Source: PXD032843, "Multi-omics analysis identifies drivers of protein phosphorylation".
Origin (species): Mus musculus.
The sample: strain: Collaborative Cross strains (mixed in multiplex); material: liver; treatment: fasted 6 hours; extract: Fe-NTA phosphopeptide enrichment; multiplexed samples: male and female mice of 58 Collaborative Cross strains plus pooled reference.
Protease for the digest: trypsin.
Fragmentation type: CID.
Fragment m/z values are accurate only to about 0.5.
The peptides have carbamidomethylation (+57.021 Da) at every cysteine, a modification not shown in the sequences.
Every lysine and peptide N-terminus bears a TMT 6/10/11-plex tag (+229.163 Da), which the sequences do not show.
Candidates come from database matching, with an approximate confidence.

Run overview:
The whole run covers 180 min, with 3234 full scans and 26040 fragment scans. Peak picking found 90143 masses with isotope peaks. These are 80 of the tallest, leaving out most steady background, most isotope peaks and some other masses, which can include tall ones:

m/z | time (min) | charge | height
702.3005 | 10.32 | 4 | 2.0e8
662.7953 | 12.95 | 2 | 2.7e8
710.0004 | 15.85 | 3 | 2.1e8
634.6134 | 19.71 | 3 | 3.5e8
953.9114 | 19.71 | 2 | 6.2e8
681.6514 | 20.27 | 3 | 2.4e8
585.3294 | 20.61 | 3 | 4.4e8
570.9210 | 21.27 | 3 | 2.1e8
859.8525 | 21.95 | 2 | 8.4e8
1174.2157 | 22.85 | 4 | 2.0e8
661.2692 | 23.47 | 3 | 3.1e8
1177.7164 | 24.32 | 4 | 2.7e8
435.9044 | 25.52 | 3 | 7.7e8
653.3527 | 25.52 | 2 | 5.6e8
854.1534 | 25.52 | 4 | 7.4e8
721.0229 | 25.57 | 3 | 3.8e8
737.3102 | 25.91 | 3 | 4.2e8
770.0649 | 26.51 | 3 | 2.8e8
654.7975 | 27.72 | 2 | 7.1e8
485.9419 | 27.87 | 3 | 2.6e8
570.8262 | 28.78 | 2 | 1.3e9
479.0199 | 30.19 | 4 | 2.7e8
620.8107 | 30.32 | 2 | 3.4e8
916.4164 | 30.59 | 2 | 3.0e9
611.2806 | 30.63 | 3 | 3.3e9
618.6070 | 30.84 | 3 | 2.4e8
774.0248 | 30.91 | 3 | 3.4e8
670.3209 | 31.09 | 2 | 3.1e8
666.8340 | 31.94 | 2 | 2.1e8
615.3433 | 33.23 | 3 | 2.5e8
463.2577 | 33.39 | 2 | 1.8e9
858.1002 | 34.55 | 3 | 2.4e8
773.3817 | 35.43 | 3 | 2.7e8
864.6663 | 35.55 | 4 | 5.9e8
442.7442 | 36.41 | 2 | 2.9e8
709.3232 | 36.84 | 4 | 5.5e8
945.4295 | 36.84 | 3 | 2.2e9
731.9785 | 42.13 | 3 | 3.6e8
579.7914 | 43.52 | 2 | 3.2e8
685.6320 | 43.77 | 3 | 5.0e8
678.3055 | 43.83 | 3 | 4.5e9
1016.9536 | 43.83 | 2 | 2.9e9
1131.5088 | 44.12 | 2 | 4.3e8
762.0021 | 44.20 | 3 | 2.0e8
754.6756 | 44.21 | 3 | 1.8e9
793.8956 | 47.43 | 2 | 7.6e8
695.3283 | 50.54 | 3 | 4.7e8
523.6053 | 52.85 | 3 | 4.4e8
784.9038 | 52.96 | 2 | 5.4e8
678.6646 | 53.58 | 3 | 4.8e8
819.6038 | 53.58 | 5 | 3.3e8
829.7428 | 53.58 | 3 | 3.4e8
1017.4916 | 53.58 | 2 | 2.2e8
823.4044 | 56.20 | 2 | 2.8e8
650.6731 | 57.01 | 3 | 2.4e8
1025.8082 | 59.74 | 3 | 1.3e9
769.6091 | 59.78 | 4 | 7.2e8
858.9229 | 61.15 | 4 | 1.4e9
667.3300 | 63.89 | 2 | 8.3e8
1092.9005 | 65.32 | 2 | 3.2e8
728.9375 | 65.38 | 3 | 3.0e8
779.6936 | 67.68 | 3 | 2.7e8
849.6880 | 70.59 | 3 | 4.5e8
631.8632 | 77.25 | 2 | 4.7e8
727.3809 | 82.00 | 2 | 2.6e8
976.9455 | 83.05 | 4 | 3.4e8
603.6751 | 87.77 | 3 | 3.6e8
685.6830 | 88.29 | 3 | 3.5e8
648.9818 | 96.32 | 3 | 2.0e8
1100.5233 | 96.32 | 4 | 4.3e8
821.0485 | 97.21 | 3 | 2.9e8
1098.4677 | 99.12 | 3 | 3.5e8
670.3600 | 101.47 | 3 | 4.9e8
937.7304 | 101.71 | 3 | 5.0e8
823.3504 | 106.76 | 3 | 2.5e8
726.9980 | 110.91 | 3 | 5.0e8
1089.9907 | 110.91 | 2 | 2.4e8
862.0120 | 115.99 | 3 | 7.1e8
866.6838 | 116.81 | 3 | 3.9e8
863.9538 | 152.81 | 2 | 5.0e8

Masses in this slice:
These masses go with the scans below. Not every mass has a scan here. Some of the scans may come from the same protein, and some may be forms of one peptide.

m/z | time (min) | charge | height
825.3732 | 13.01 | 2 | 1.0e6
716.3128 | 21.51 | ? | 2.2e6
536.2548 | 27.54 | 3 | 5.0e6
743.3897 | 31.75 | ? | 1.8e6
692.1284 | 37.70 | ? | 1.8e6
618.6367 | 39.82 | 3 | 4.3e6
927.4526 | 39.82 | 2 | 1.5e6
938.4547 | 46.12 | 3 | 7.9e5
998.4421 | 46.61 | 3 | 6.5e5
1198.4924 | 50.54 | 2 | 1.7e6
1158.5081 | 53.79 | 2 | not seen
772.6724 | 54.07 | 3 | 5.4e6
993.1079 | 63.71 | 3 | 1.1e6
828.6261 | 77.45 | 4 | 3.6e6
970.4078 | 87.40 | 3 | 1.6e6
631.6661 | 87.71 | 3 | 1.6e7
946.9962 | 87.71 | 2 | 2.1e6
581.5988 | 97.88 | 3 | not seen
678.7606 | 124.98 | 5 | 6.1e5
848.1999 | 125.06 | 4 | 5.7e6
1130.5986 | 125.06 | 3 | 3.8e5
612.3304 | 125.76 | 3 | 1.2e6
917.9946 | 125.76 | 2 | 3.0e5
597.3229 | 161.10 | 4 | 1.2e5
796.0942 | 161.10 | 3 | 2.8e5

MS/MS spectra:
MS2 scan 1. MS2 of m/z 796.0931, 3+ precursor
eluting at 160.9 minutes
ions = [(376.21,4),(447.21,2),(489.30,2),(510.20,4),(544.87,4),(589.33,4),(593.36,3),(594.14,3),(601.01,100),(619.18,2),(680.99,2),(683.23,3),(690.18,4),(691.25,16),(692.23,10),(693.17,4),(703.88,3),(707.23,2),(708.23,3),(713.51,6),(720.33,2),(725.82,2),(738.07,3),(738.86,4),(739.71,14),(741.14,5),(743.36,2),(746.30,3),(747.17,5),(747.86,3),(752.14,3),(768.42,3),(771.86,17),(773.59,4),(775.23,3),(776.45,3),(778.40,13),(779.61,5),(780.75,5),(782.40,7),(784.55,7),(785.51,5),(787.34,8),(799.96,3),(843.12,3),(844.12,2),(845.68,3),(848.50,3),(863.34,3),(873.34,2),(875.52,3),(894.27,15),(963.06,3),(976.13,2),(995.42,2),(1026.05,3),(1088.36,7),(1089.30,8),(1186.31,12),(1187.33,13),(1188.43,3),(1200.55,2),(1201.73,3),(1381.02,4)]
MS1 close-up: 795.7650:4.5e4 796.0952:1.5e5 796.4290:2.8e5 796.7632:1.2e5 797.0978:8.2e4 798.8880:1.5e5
ID: ADLAPPS(ph)PQPPMLAPFAK (firm)
Source protein: Transcription initiation factor TFIID subunit 3 (Taf3, Q5HZG4)
Fragment annotation:
y1+ 376.21
y2+ 447.21
y4+ 691.25
y6+ 875.52
y9+ 1200.55
y9++ 601.01
y11++ 713.51
y14++ 894.27
b9+ 1186.31
b7-H3PO4+ 863.34
b9-H3PO4++ 544.87
b10-H3PO4++ 593.36
b12-H3PO4++ 707.23

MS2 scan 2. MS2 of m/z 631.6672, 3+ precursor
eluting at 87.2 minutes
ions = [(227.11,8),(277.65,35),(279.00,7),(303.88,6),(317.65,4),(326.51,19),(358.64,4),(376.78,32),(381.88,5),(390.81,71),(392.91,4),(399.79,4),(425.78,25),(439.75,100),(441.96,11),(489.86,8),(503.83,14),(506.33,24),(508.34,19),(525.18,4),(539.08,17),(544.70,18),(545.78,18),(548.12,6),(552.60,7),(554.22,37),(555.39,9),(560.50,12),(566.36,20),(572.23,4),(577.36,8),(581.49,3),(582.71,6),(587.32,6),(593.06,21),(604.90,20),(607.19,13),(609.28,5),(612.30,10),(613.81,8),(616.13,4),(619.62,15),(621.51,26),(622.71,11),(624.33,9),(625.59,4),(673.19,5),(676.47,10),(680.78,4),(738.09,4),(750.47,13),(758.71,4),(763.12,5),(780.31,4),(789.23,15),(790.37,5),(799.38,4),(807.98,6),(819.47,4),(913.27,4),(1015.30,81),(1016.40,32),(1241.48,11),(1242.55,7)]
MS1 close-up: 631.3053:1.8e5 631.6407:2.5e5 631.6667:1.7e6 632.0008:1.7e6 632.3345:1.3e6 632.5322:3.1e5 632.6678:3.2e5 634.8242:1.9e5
ID: RVS(ph)PEPELQLRPY (firm)
Source protein: Interferon-induced helicase C domain-containing protein 1 (Ifih1, D2CGM5)
Fragment annotation:
y2+ 279.00
y5+ 676.47
y6+ 789.23
y8+ 1015.30
y8++ 508.34
y10+ 1241.48
y10++ 621.51
b8++ 609.28
y10-H2O++ 612.30
b3-H3PO4+ 554.22
b3-H3PO4++ 277.65
b5-H3PO4+ 780.31
b5-H3PO4++ 390.81
b7-H3PO4++ 503.83
b8-H3PO4++ 560.50
b10-H3PO4++ 680.78
b4-H3PO4++ or b3++ 326.51
b5++ or b6-H3PO4++ 439.75
b11+++ or b12-H3PO4+++ 539.08
a3+ or b9-H3PO4++ 624.33
b3-H3PO4+ M+1 555.39
y6+ M+1 790.37
y8+ M+1 1016.40
y10+ M+1 1242.55

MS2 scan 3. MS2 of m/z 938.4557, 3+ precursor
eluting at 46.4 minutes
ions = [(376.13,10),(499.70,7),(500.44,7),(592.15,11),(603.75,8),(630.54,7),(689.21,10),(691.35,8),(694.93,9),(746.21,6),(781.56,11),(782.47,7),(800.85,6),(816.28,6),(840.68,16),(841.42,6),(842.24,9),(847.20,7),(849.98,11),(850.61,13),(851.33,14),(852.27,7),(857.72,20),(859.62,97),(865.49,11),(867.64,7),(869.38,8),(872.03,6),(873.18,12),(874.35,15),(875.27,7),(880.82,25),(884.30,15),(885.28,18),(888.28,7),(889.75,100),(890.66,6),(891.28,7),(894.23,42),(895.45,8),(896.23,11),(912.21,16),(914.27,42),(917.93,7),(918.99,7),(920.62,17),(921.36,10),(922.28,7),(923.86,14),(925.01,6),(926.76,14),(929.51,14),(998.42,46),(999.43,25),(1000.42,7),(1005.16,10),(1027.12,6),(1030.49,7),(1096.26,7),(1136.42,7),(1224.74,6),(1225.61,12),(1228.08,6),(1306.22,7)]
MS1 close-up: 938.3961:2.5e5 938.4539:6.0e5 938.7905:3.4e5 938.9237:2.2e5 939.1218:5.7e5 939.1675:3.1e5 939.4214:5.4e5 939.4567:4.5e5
ID: TREEEPCQQSSSS(ph)PPLVTDK (fair) / TREEEPCQQSSS(ph)SPPLVTDK (speculative) / TREEEPCQQSS(ph)SSPPLVTDK (speculative)
The doubt is over which residue is modified.
Source protein: Nuclear envelope pore membrane protein POM 121 (Pom121, Q8K3Z9)
Fragment annotation, taking the likeliest candidate:
y1+ 376.13
y3+ 592.15
y4+ 691.35
y7+ 998.42
y7++ 499.70
y13++ 842.24
b5+ 874.35
b11++ 781.56
b15++ 1005.16
y6-NH3+ 884.30
y15-H3PO4++ 921.36
b13-H3PO4++ 859.62
b5+ M+1 875.27
y7+ M+1 999.43

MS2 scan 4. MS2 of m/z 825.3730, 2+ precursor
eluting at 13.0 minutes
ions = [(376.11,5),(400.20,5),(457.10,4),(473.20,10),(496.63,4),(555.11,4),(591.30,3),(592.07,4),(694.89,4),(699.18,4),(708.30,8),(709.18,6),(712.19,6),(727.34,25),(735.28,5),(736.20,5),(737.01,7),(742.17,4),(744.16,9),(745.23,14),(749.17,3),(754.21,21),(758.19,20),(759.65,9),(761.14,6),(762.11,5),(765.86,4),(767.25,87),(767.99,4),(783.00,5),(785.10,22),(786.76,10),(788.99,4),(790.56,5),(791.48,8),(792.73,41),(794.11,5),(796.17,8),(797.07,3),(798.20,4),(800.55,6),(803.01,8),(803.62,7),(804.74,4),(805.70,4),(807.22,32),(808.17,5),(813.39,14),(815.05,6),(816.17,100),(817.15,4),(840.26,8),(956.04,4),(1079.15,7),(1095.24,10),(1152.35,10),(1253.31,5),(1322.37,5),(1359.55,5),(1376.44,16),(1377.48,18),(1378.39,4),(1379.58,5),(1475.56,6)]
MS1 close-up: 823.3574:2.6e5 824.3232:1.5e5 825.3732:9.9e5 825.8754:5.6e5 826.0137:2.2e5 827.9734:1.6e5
ID: S(ph)TGPGTGTGTAYDR (fair) / ST(ph)GPGTGTGTAYDR (speculative)
The doubt is over which residue is modified.
Source protein: Claudin-3 (Cldn3, Q9Z0G9)
Fragment annotation, taking the likeliest candidate:
y8+ 840.26
y11+ 1095.24
y12+ 1152.35
y13+ 1253.31
b3+ 555.11
b13+ 1475.56
b2-H3PO4+ 400.20
b3-H3PO4+ 457.10
b6-H3PO4+ 712.19
b13-H3PO4+ 1377.48
p-H2O++ 816.17
b13-H3PO4+ M+1 1378.39

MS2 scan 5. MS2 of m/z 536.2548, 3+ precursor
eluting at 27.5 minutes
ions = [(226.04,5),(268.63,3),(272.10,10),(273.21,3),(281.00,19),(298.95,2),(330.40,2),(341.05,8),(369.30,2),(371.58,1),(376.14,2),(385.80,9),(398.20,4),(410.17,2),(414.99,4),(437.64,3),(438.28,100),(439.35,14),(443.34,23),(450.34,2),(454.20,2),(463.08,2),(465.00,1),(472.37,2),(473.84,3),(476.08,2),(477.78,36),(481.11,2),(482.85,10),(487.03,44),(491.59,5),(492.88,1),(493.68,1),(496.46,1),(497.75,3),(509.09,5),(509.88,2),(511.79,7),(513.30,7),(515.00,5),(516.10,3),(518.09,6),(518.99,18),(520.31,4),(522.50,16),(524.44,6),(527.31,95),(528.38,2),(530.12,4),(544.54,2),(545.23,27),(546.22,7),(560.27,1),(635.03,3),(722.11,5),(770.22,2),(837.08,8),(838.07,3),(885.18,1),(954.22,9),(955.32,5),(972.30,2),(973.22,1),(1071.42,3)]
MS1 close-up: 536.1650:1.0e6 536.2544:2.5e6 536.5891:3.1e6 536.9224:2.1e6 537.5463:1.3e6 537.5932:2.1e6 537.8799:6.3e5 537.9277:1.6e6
ID: PAM(ox)PQDSVPS(ph)PR (firm)
Source protein: ATP-citrate synthase (Acly, Q3V117)
Fragment annotation:
y2+ 272.10
b2+ 398.20
b3+ 545.23
b5++ 385.80
b6++ 443.34
b7+ 972.30
b7++ 487.03
b8+ 1071.42
y3-H3PO4+ 341.05
y4-H3PO4+ 438.28
y4-H2O+ 518.09
y4-NH3+ 518.99
b7-H2O++ 477.78
y9-H3PO4++ or y8++ 482.85
b8-H2O++ or b3-H2O+ 527.31
y4-H3PO4+ M+1 439.35
b3+ M+1 546.22
b7+ M+1 973.22

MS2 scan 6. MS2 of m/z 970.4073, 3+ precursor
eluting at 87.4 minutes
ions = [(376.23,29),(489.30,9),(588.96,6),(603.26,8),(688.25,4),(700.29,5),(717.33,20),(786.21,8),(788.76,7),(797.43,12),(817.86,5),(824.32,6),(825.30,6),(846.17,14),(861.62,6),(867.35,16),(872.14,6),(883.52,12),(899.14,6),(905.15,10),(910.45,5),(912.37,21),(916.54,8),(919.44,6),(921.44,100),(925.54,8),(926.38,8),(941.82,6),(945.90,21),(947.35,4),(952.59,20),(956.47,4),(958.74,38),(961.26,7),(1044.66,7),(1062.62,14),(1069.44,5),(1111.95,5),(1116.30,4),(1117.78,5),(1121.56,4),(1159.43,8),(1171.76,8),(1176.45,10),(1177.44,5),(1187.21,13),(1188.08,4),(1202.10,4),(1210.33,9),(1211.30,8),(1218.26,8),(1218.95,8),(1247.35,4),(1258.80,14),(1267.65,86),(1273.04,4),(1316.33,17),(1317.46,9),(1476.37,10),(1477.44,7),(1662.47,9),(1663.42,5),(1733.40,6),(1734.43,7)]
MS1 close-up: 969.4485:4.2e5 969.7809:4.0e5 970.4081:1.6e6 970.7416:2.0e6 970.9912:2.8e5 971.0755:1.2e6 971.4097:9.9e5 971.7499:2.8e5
ID: EDDGDS(ph)CVECWANSEENNIK (firm)
Source protein: Gametogenetin-binding protein 2 (Ggnbp2, Q5SV77)
Fragment annotation:
y1+ 376.23
y2+ 489.30
y3+ 603.26
y4+ 717.33
y7+ 1062.62
y8+ 1176.45
y11++ 797.43
b8+ 1187.21
b9+ 1316.33
b10+ 1476.37
b11+ 1662.47
b12+ 1733.40
b12++ 867.35
b19++ 1267.65
y4-NH3+ 700.29
y8-NH3+ 1159.43
y17-H3PO4++ 1111.95
b14-H2O++ 958.74
y18++ or b19-H3PO4++ 1218.95
b19-H2O++ or b19-NH3++ 1258.80
y8+ M+1 1177.44
b8+ M+1 1188.08
b9+ M+1 1317.46
b10+ M+1 1477.44
b11+ M+1 1663.42
b12+ M+1 1734.43

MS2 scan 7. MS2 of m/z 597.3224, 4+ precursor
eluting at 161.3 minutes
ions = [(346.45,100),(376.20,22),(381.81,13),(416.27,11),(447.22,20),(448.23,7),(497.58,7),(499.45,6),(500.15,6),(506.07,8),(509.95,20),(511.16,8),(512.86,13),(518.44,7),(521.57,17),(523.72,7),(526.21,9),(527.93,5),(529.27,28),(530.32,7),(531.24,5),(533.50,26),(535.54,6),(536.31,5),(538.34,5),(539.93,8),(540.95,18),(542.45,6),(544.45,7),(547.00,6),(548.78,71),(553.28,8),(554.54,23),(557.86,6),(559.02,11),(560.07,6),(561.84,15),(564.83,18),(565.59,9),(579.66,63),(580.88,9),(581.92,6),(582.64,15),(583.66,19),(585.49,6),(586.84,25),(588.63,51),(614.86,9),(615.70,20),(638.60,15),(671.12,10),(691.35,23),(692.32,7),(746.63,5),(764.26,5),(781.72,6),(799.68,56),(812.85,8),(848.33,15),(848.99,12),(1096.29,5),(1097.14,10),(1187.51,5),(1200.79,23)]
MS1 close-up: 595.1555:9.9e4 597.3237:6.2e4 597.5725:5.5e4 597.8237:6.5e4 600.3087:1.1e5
Same neutral mass as scan 1, at another charge and at about the same time. Shared peaks include scan 1's y1+, y2+ and y4+.
ID: ADLAPPS(ph)PQPPMLAPFAK (good)
Source protein: Transcription initiation factor TFIID subunit 3 (Taf3, Q5HZG4)
Fragment annotation:
y1+ 376.20
y2+ 447.22
y4+ 691.35
y4++ 346.45
y5++ 381.81
b2+ 416.27
b3+ 529.27
b13++ 812.85
b14++ 848.33
b14-H3PO4++ 799.68
y2+ M+1 448.23
b3+ M+1 530.32
y4+ M+1 692.32

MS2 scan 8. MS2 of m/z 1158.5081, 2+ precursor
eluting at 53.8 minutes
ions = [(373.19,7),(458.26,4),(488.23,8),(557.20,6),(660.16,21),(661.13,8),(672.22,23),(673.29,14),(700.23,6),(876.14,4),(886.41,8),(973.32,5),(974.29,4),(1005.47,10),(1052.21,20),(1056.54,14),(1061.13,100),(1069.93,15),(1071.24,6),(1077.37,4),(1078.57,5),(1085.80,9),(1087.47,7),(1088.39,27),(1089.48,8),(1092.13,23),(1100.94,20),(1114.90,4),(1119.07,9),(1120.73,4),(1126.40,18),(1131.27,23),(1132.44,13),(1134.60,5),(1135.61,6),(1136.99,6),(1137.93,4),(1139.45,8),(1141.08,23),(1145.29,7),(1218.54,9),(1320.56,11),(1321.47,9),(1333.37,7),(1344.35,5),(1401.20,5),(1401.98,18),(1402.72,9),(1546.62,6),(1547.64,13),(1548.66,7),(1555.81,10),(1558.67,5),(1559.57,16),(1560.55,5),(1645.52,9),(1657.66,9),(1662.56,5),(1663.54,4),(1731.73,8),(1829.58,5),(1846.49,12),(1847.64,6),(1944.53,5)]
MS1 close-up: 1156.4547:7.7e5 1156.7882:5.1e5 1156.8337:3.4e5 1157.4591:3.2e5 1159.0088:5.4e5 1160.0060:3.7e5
ID: EVVDTLSNGS(ph)ETDGDDTPR (good) / EVVDTLS(ph)NGSETDGDDTPR (speculative)
The doubt is over which residue is modified.
Source protein: Trafficking protein particle complex subunit 12 (Trappc12, Q8K2L8)
Fragment annotation, taking the likeliest candidate:
y3+ 373.19
y4+ 488.23
y6+ 660.16
y8+ 876.14
y9+ 1005.47
b2+ 458.26
b3+ 557.20
b4+ 672.22
b6+ 886.41
b7+ 973.32
b8+ 1087.47
y11-H3PO4+ 1131.27
y15-H3PO4+ 1546.62
b9-H2O+ 1126.40
b13-H3PO4+ 1558.67
y6+ M+1 661.13
y11-H3PO4+ M+1 1132.44

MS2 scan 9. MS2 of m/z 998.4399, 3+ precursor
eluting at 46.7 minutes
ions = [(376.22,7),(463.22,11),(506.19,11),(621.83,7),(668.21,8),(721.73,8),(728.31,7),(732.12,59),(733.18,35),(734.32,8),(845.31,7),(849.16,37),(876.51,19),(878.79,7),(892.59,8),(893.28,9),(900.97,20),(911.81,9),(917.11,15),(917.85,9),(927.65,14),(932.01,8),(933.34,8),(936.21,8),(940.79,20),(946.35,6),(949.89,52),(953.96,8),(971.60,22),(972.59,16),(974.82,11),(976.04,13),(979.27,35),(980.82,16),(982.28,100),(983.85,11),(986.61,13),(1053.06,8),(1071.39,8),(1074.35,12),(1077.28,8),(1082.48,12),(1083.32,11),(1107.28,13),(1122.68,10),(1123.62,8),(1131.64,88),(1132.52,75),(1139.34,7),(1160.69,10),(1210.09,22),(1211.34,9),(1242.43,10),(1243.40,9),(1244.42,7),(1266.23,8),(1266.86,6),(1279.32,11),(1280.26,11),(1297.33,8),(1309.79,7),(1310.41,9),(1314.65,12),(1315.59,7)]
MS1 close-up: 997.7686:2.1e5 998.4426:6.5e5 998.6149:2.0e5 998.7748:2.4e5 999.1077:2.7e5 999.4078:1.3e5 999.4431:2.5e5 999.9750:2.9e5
ID: DGEQS(ph)PSEASPSAQAGPENIPEPM(ox)SR (good)
Source protein: Trafficking protein particle complex subunit 12 (Trappc12, Q8K2L8)
Fragment annotation:
y4+ 506.19
y6+ 732.12
y7+ 845.31
y11+ 1242.43
y11++ 621.83
y16++ 849.16
y17++ 892.59
y18++ 927.65
b8+ 1139.34
b10+ 1297.33
b15++ 876.51
b20++ 1131.64
y9-NH3+ 1071.39
b10-H2O+ 1279.32
b20-H3PO4++ 1082.48
a7+ 982.28
y6+ M+1 733.18
y11+ M+1 1243.40
b10-H2O+ M+1 1280.26

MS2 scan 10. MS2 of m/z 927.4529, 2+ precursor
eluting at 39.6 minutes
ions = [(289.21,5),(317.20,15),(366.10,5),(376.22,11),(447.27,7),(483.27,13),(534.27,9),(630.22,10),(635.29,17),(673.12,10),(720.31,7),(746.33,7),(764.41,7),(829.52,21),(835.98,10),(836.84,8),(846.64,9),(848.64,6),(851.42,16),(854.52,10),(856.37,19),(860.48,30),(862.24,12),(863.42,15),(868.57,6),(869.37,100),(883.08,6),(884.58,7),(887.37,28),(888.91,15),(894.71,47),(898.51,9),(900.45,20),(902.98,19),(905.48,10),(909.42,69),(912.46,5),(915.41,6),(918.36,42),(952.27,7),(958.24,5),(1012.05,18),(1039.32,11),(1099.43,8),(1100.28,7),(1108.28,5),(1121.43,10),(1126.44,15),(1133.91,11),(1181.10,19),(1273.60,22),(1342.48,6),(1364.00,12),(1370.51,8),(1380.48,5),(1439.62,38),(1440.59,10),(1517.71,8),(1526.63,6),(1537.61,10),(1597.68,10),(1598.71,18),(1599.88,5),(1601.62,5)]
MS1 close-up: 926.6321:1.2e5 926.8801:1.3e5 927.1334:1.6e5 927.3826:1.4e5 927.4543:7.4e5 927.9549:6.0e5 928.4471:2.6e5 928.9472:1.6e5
ID: SPS(ph)FSSTSETSAK (good) / S(ph)PSFSSTSETSAK (speculative)
The doubt is over which residue is modified.
Source protein: Trafficking protein particle complex subunit 12 (Trappc12, Q8K2L8)
Fragment annotation, taking the likeliest candidate:
y1+ 376.22
y2+ 447.27
y3+ 534.27
y4+ 635.29
y5+ 764.41
y6+ 851.42
y9+ 1126.44
y10+ 1273.60
y11+ 1440.59
y12+ 1537.61
b1+ 317.20
y5-H2O+ 746.33
y11-H3PO4+ 1342.48
y12-H3PO4+ 1439.62
y12-H3PO4++ 720.31
b3-H3PO4+ 483.27
b4-H3PO4+ 630.22
b7-H3PO4+ 905.48
b9-H3PO4+ 1121.43
b12-H3PO4+ 1380.48
a1+ 289.21
p-H2O++ 918.36

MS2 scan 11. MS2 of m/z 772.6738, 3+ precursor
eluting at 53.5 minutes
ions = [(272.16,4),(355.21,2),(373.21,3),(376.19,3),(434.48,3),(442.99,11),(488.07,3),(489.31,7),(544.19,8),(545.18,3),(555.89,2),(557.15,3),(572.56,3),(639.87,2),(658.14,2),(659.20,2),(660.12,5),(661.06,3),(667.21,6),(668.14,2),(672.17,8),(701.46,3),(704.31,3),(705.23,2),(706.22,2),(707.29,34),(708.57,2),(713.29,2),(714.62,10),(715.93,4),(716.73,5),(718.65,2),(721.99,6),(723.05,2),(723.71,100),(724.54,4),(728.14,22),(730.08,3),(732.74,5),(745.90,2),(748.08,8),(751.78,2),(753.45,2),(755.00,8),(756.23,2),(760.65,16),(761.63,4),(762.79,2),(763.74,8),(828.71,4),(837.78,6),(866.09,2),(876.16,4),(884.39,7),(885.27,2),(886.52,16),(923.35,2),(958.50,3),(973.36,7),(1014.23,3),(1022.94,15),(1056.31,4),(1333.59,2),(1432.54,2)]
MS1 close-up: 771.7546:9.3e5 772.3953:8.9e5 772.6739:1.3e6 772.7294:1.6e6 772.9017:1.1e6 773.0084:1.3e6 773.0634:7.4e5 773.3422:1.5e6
The same neutral mass as scan 8, in a different charge state and at about the same time. Recurring here: that scan's b3+, b6+, b7+, y3+, y4+, y6+ and y8+.
ID: EVVDTLSNGS(ph)ETDGDDTPR (good) / EVVDTLSNGSET(ph)DGDDTPR (speculative)
The doubt is over which residue is modified.
Source protein: Trafficking protein particle complex subunit 12 (Trappc12, Q8K2L8)
Fragment annotation, taking the likeliest candidate:
y2+ 272.16
y3+ 373.21
y4+ 488.07
y6+ 660.12
y8+ 876.16
b3+ 557.15
b6+ 886.52
b7+ 973.36
b8++ 544.19
b13++ 828.71
b17++ 1022.94
y14-H3PO4++ 723.71
b16-H3PO4++ 923.35
y6+ M+1 661.06

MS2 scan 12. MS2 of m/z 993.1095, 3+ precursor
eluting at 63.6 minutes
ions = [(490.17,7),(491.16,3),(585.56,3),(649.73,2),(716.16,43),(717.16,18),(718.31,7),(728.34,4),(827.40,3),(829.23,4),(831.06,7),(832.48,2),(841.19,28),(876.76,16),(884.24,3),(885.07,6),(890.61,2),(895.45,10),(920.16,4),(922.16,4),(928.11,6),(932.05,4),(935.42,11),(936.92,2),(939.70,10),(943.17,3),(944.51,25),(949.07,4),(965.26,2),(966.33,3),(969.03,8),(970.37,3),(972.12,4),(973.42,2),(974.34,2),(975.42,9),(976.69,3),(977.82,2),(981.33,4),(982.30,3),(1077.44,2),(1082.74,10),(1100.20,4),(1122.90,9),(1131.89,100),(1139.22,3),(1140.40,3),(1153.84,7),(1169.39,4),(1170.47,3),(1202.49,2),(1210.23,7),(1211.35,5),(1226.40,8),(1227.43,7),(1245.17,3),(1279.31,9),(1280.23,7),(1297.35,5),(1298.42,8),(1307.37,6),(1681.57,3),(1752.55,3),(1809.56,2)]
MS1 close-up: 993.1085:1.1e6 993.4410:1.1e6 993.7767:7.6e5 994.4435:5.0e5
Compared with scan 9, this peptide measures about 15.99 Da lighter. Recurring here: that scan's b8+, b15++ and b20++. Shifted by that mass, divided by the ion's charge: that scan's y4+ to 490.17, y6+ to 716.16, y7+ to 829.23, y11+ to 1226.40, y17++ to 884.24.
ID: DGEQS(ph)PSEASPSAQAGPENIPEPMSR (fair) / DGEQSPS(ph)EASPSAQAGPENIPEPMSR (speculative) / DGEQSPSEAS(ph)PSAQAGPENIPEPMSR (speculative)
The doubt is over which residue is modified.
Source protein: Trafficking protein particle complex subunit 12 (Trappc12, Q8K2L8)
Fragment annotation, taking the likeliest candidate:
y4+ 490.17
y6+ 716.16
y7+ 829.23
y10+ 1169.39
y11+ 1226.40
y17++ 884.24
b8+ 1139.22
b9+ 1210.23
b15++ 876.76
b20++ 1131.89
y19-H2O++ 975.42
b15-H3PO4++ 827.40
b17-H2O++ 944.51
b18-H3PO4++ 969.03
b20-H3PO4++ 1082.74
y16++ or b14++ 841.19
b20-H2O++ or b20-NH3++ 1122.90
y6+ M+1 717.16
b9+ M+1 1211.35
y11+ M+1 1227.43

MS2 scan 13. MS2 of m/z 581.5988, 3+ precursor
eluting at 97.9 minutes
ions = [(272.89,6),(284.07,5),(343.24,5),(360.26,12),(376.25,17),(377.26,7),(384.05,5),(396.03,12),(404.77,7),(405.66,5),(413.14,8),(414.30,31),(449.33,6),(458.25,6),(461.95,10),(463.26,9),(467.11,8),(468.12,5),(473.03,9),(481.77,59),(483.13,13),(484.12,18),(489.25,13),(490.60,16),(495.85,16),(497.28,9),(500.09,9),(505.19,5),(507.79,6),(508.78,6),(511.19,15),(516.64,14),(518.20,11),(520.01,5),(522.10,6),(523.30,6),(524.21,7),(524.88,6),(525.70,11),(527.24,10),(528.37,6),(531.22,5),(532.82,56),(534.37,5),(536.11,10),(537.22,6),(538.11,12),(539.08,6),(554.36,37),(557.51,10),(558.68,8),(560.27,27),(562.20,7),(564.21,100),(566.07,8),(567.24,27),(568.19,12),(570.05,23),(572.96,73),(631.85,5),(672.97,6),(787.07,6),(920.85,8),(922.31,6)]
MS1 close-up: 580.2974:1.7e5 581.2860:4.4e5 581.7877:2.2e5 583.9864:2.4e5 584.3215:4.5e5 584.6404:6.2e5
ID: not identified

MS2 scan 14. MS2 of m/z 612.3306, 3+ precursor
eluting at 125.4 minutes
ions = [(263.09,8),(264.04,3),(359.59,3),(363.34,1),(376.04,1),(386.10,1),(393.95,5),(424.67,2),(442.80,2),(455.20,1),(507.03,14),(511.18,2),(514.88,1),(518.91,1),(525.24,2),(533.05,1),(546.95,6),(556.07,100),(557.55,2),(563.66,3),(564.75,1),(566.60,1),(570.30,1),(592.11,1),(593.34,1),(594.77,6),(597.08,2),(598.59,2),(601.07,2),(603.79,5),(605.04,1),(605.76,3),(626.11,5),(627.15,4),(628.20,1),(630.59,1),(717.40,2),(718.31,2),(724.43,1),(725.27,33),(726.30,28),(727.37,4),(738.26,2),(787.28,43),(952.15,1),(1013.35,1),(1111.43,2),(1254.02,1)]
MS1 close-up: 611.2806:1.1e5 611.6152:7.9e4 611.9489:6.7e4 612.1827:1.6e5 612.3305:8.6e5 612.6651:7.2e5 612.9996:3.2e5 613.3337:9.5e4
ID: APLDVPES(ph)PKPF (firm)
Source protein: Trafficking protein particle complex subunit 12 (Trappc12, Q8K2L8)
Fragment annotation:
y2+ 263.09
y4+ 717.40
y7++ 556.07
y8++ 605.76
b4+ 626.11
b5+ 725.27
b10++ 787.28
y5-H3PO4++ 393.95
b10-H3PO4++ 738.26
y6++ or y7-H3PO4++ 507.03

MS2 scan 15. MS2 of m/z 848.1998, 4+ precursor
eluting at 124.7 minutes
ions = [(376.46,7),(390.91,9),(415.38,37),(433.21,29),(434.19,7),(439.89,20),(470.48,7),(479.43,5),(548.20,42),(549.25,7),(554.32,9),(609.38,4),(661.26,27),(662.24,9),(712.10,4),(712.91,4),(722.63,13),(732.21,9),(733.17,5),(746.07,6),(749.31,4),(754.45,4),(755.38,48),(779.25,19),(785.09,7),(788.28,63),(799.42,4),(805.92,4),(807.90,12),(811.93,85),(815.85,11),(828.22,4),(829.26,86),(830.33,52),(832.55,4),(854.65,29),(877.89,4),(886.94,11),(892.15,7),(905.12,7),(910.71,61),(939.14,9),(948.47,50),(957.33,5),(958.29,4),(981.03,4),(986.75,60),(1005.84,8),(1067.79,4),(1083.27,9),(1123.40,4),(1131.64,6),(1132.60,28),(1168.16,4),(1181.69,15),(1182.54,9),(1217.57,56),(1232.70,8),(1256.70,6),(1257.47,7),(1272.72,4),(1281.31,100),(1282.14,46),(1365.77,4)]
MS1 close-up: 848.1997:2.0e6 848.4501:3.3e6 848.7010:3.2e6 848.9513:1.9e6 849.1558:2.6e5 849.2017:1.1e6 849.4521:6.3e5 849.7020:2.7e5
ID: RVS(ph)PEPELQLRPYQMEVAQPALDGK (firm)
Source protein: Interferon-induced helicase C domain-containing protein 1 (Ifih1, D2CGM5)
Fragment annotation:
y2+ 433.21
y3+ 548.20
y4+ 661.26
y6+ 829.26
b4+ 749.31
b5++ 439.89
b8+ 1217.57
b8++ 609.38
b17++ 1181.69
b17+++ 788.28
b18+++ 811.93
b19++ 1281.31
b19+++ 854.65
b20+++ 886.94
b21+++ 910.71
b22+++ 948.47
b23+++ 986.75
b3-H3PO4+ 554.32
b5-H3PO4++ 390.91
b16-H3PO4++ 1083.27
b16-H3PO4+++ 722.63
b18-H3PO4++ 1168.16
b18-H3PO4+++ 779.25
y6++ or y2-H2O+ 415.38
y5+ or b4-NH3+ 732.21
b16+++ or b17-H3PO4+++ 755.38
b11++ or b12-H3PO4++ 807.90
y2+ M+1 434.19
y3+ M+1 549.25
y4+ M+1 662.24
y6+ M+1 830.33

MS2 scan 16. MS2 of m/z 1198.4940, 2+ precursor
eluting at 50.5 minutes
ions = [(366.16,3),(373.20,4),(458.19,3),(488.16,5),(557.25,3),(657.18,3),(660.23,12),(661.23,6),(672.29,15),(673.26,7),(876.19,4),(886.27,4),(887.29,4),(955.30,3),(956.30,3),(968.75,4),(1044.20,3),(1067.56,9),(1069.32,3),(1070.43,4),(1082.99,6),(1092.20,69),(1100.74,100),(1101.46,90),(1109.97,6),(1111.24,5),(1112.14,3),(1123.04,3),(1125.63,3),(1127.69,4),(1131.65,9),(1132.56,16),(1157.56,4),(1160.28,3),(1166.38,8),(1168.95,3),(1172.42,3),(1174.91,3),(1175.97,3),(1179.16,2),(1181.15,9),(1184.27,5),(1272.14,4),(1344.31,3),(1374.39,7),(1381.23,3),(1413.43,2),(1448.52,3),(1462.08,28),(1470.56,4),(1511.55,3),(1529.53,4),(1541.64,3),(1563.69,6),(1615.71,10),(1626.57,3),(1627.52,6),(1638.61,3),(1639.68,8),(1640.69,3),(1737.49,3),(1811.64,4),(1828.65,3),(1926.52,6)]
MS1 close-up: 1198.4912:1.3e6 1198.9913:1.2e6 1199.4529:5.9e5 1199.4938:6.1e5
ID: EVVDTLS(ph)NGSETDGDDT(ph)PR (speculative) / EVVDTLS(ph)NGSET(ph)DGDDTPR (speculative) / EVVDTLS(ph)NGS(ph)ETDGDDTPR (speculative) / EVVDT(ph)LSNGSETDGDDT(ph)PR (speculative)
The doubt is over which residue is modified.
Source protein: Trafficking protein particle complex subunit 12 (Trappc12, Q8K2L8), if the peptide is right
Fragment annotation, taking the likeliest candidate:
y8+ 956.30
y10+ 1172.42
b2+ 458.19
b3+ 557.25
b4+ 672.29
b12+ 1541.64
b15+ 1828.65
y9-H2O+ 1067.56
y11-H3PO4+ 1131.65
y15-H3PO4+ 1626.57
b13-H2O+ 1638.61
b13-NH3+ 1639.68
b14-H3PO4+ 1615.71
b15-NH3+ 1811.64
b4+ M+1 673.26
b13-NH3+ M+1 1640.69

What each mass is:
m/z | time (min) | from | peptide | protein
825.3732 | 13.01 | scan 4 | S(ph)TGPGTGTGTAYDR (site uncertain) | Cldn3
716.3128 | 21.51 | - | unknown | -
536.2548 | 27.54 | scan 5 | PAM(ox)PQDSVPS(ph)PR | Acly
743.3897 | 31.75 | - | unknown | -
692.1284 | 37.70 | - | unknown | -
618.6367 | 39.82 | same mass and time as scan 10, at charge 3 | SPS(ph)FSSTSETSAK (site uncertain) | Trappc12
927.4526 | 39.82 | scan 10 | SPS(ph)FSSTSETSAK (site uncertain) | Trappc12
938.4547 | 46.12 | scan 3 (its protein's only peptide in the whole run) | TREEEPCQQSSSS(ph)PPLVTDK (site uncertain) | Pom121 (rests on one peptide)
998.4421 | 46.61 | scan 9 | DGEQS(ph)PSEASPSAQAGPENIPEPM(ox)SR | Trappc12
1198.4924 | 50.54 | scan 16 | EVVDTLS(ph)NGSETDGDDT(ph)PR (only a guess) | Trappc12, if the peptide is right
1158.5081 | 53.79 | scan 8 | EVVDTLSNGS(ph)ETDGDDTPR (site uncertain) | Trappc12
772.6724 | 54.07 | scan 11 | EVVDTLSNGS(ph)ETDGDDTPR (site uncertain) | Trappc12
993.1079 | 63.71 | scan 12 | DGEQS(ph)PSEASPSAQAGPENIPEPMSR (site uncertain) | Trappc12
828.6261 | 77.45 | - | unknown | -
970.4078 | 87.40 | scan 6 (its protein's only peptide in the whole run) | EDDGDS(ph)CVECWANSEENNIK | Ggnbp2 (rests on one peptide)
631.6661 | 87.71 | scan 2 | RVS(ph)PEPELQLRPY | Ifih1
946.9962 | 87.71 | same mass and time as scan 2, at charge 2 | RVS(ph)PEPELQLRPY | Ifih1
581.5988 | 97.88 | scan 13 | unknown | -
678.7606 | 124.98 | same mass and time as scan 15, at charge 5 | RVS(ph)PEPELQLRPYQMEVAQPALDGK | Ifih1
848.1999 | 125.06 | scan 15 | RVS(ph)PEPELQLRPYQMEVAQPALDGK | Ifih1
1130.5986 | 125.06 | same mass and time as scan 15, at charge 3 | RVS(ph)PEPELQLRPYQMEVAQPALDGK | Ifih1
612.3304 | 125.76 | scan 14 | APLDVPES(ph)PKPF | Trappc12
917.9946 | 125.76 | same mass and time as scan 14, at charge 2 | APLDVPES(ph)PKPF | Trappc12
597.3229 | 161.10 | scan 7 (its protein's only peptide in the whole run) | ADLAPPS(ph)PQPPMLAPFAK | Taf3 (rests on one peptide)
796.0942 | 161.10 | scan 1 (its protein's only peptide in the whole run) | ADLAPPS(ph)PQPPMLAPFAK | Taf3 (rests on one peptide)

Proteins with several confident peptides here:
- Scans 2 and 15: 2 peptides of Interferon-induced helicase C domain-containing protein 1 (Ifih1, D2CGM5). These scans cover residues 300-324 of its 1025 residues.
- Scans 8, 9, 10, 11, 12 and 14: 4 peptides of Trafficking protein particle complex subunit 12 (Trappc12, Q8K2L8). These scans cover residues 6-31, 119-137, 232-244 and 331-342 of its 797 residues. Scan 16 may belong here too.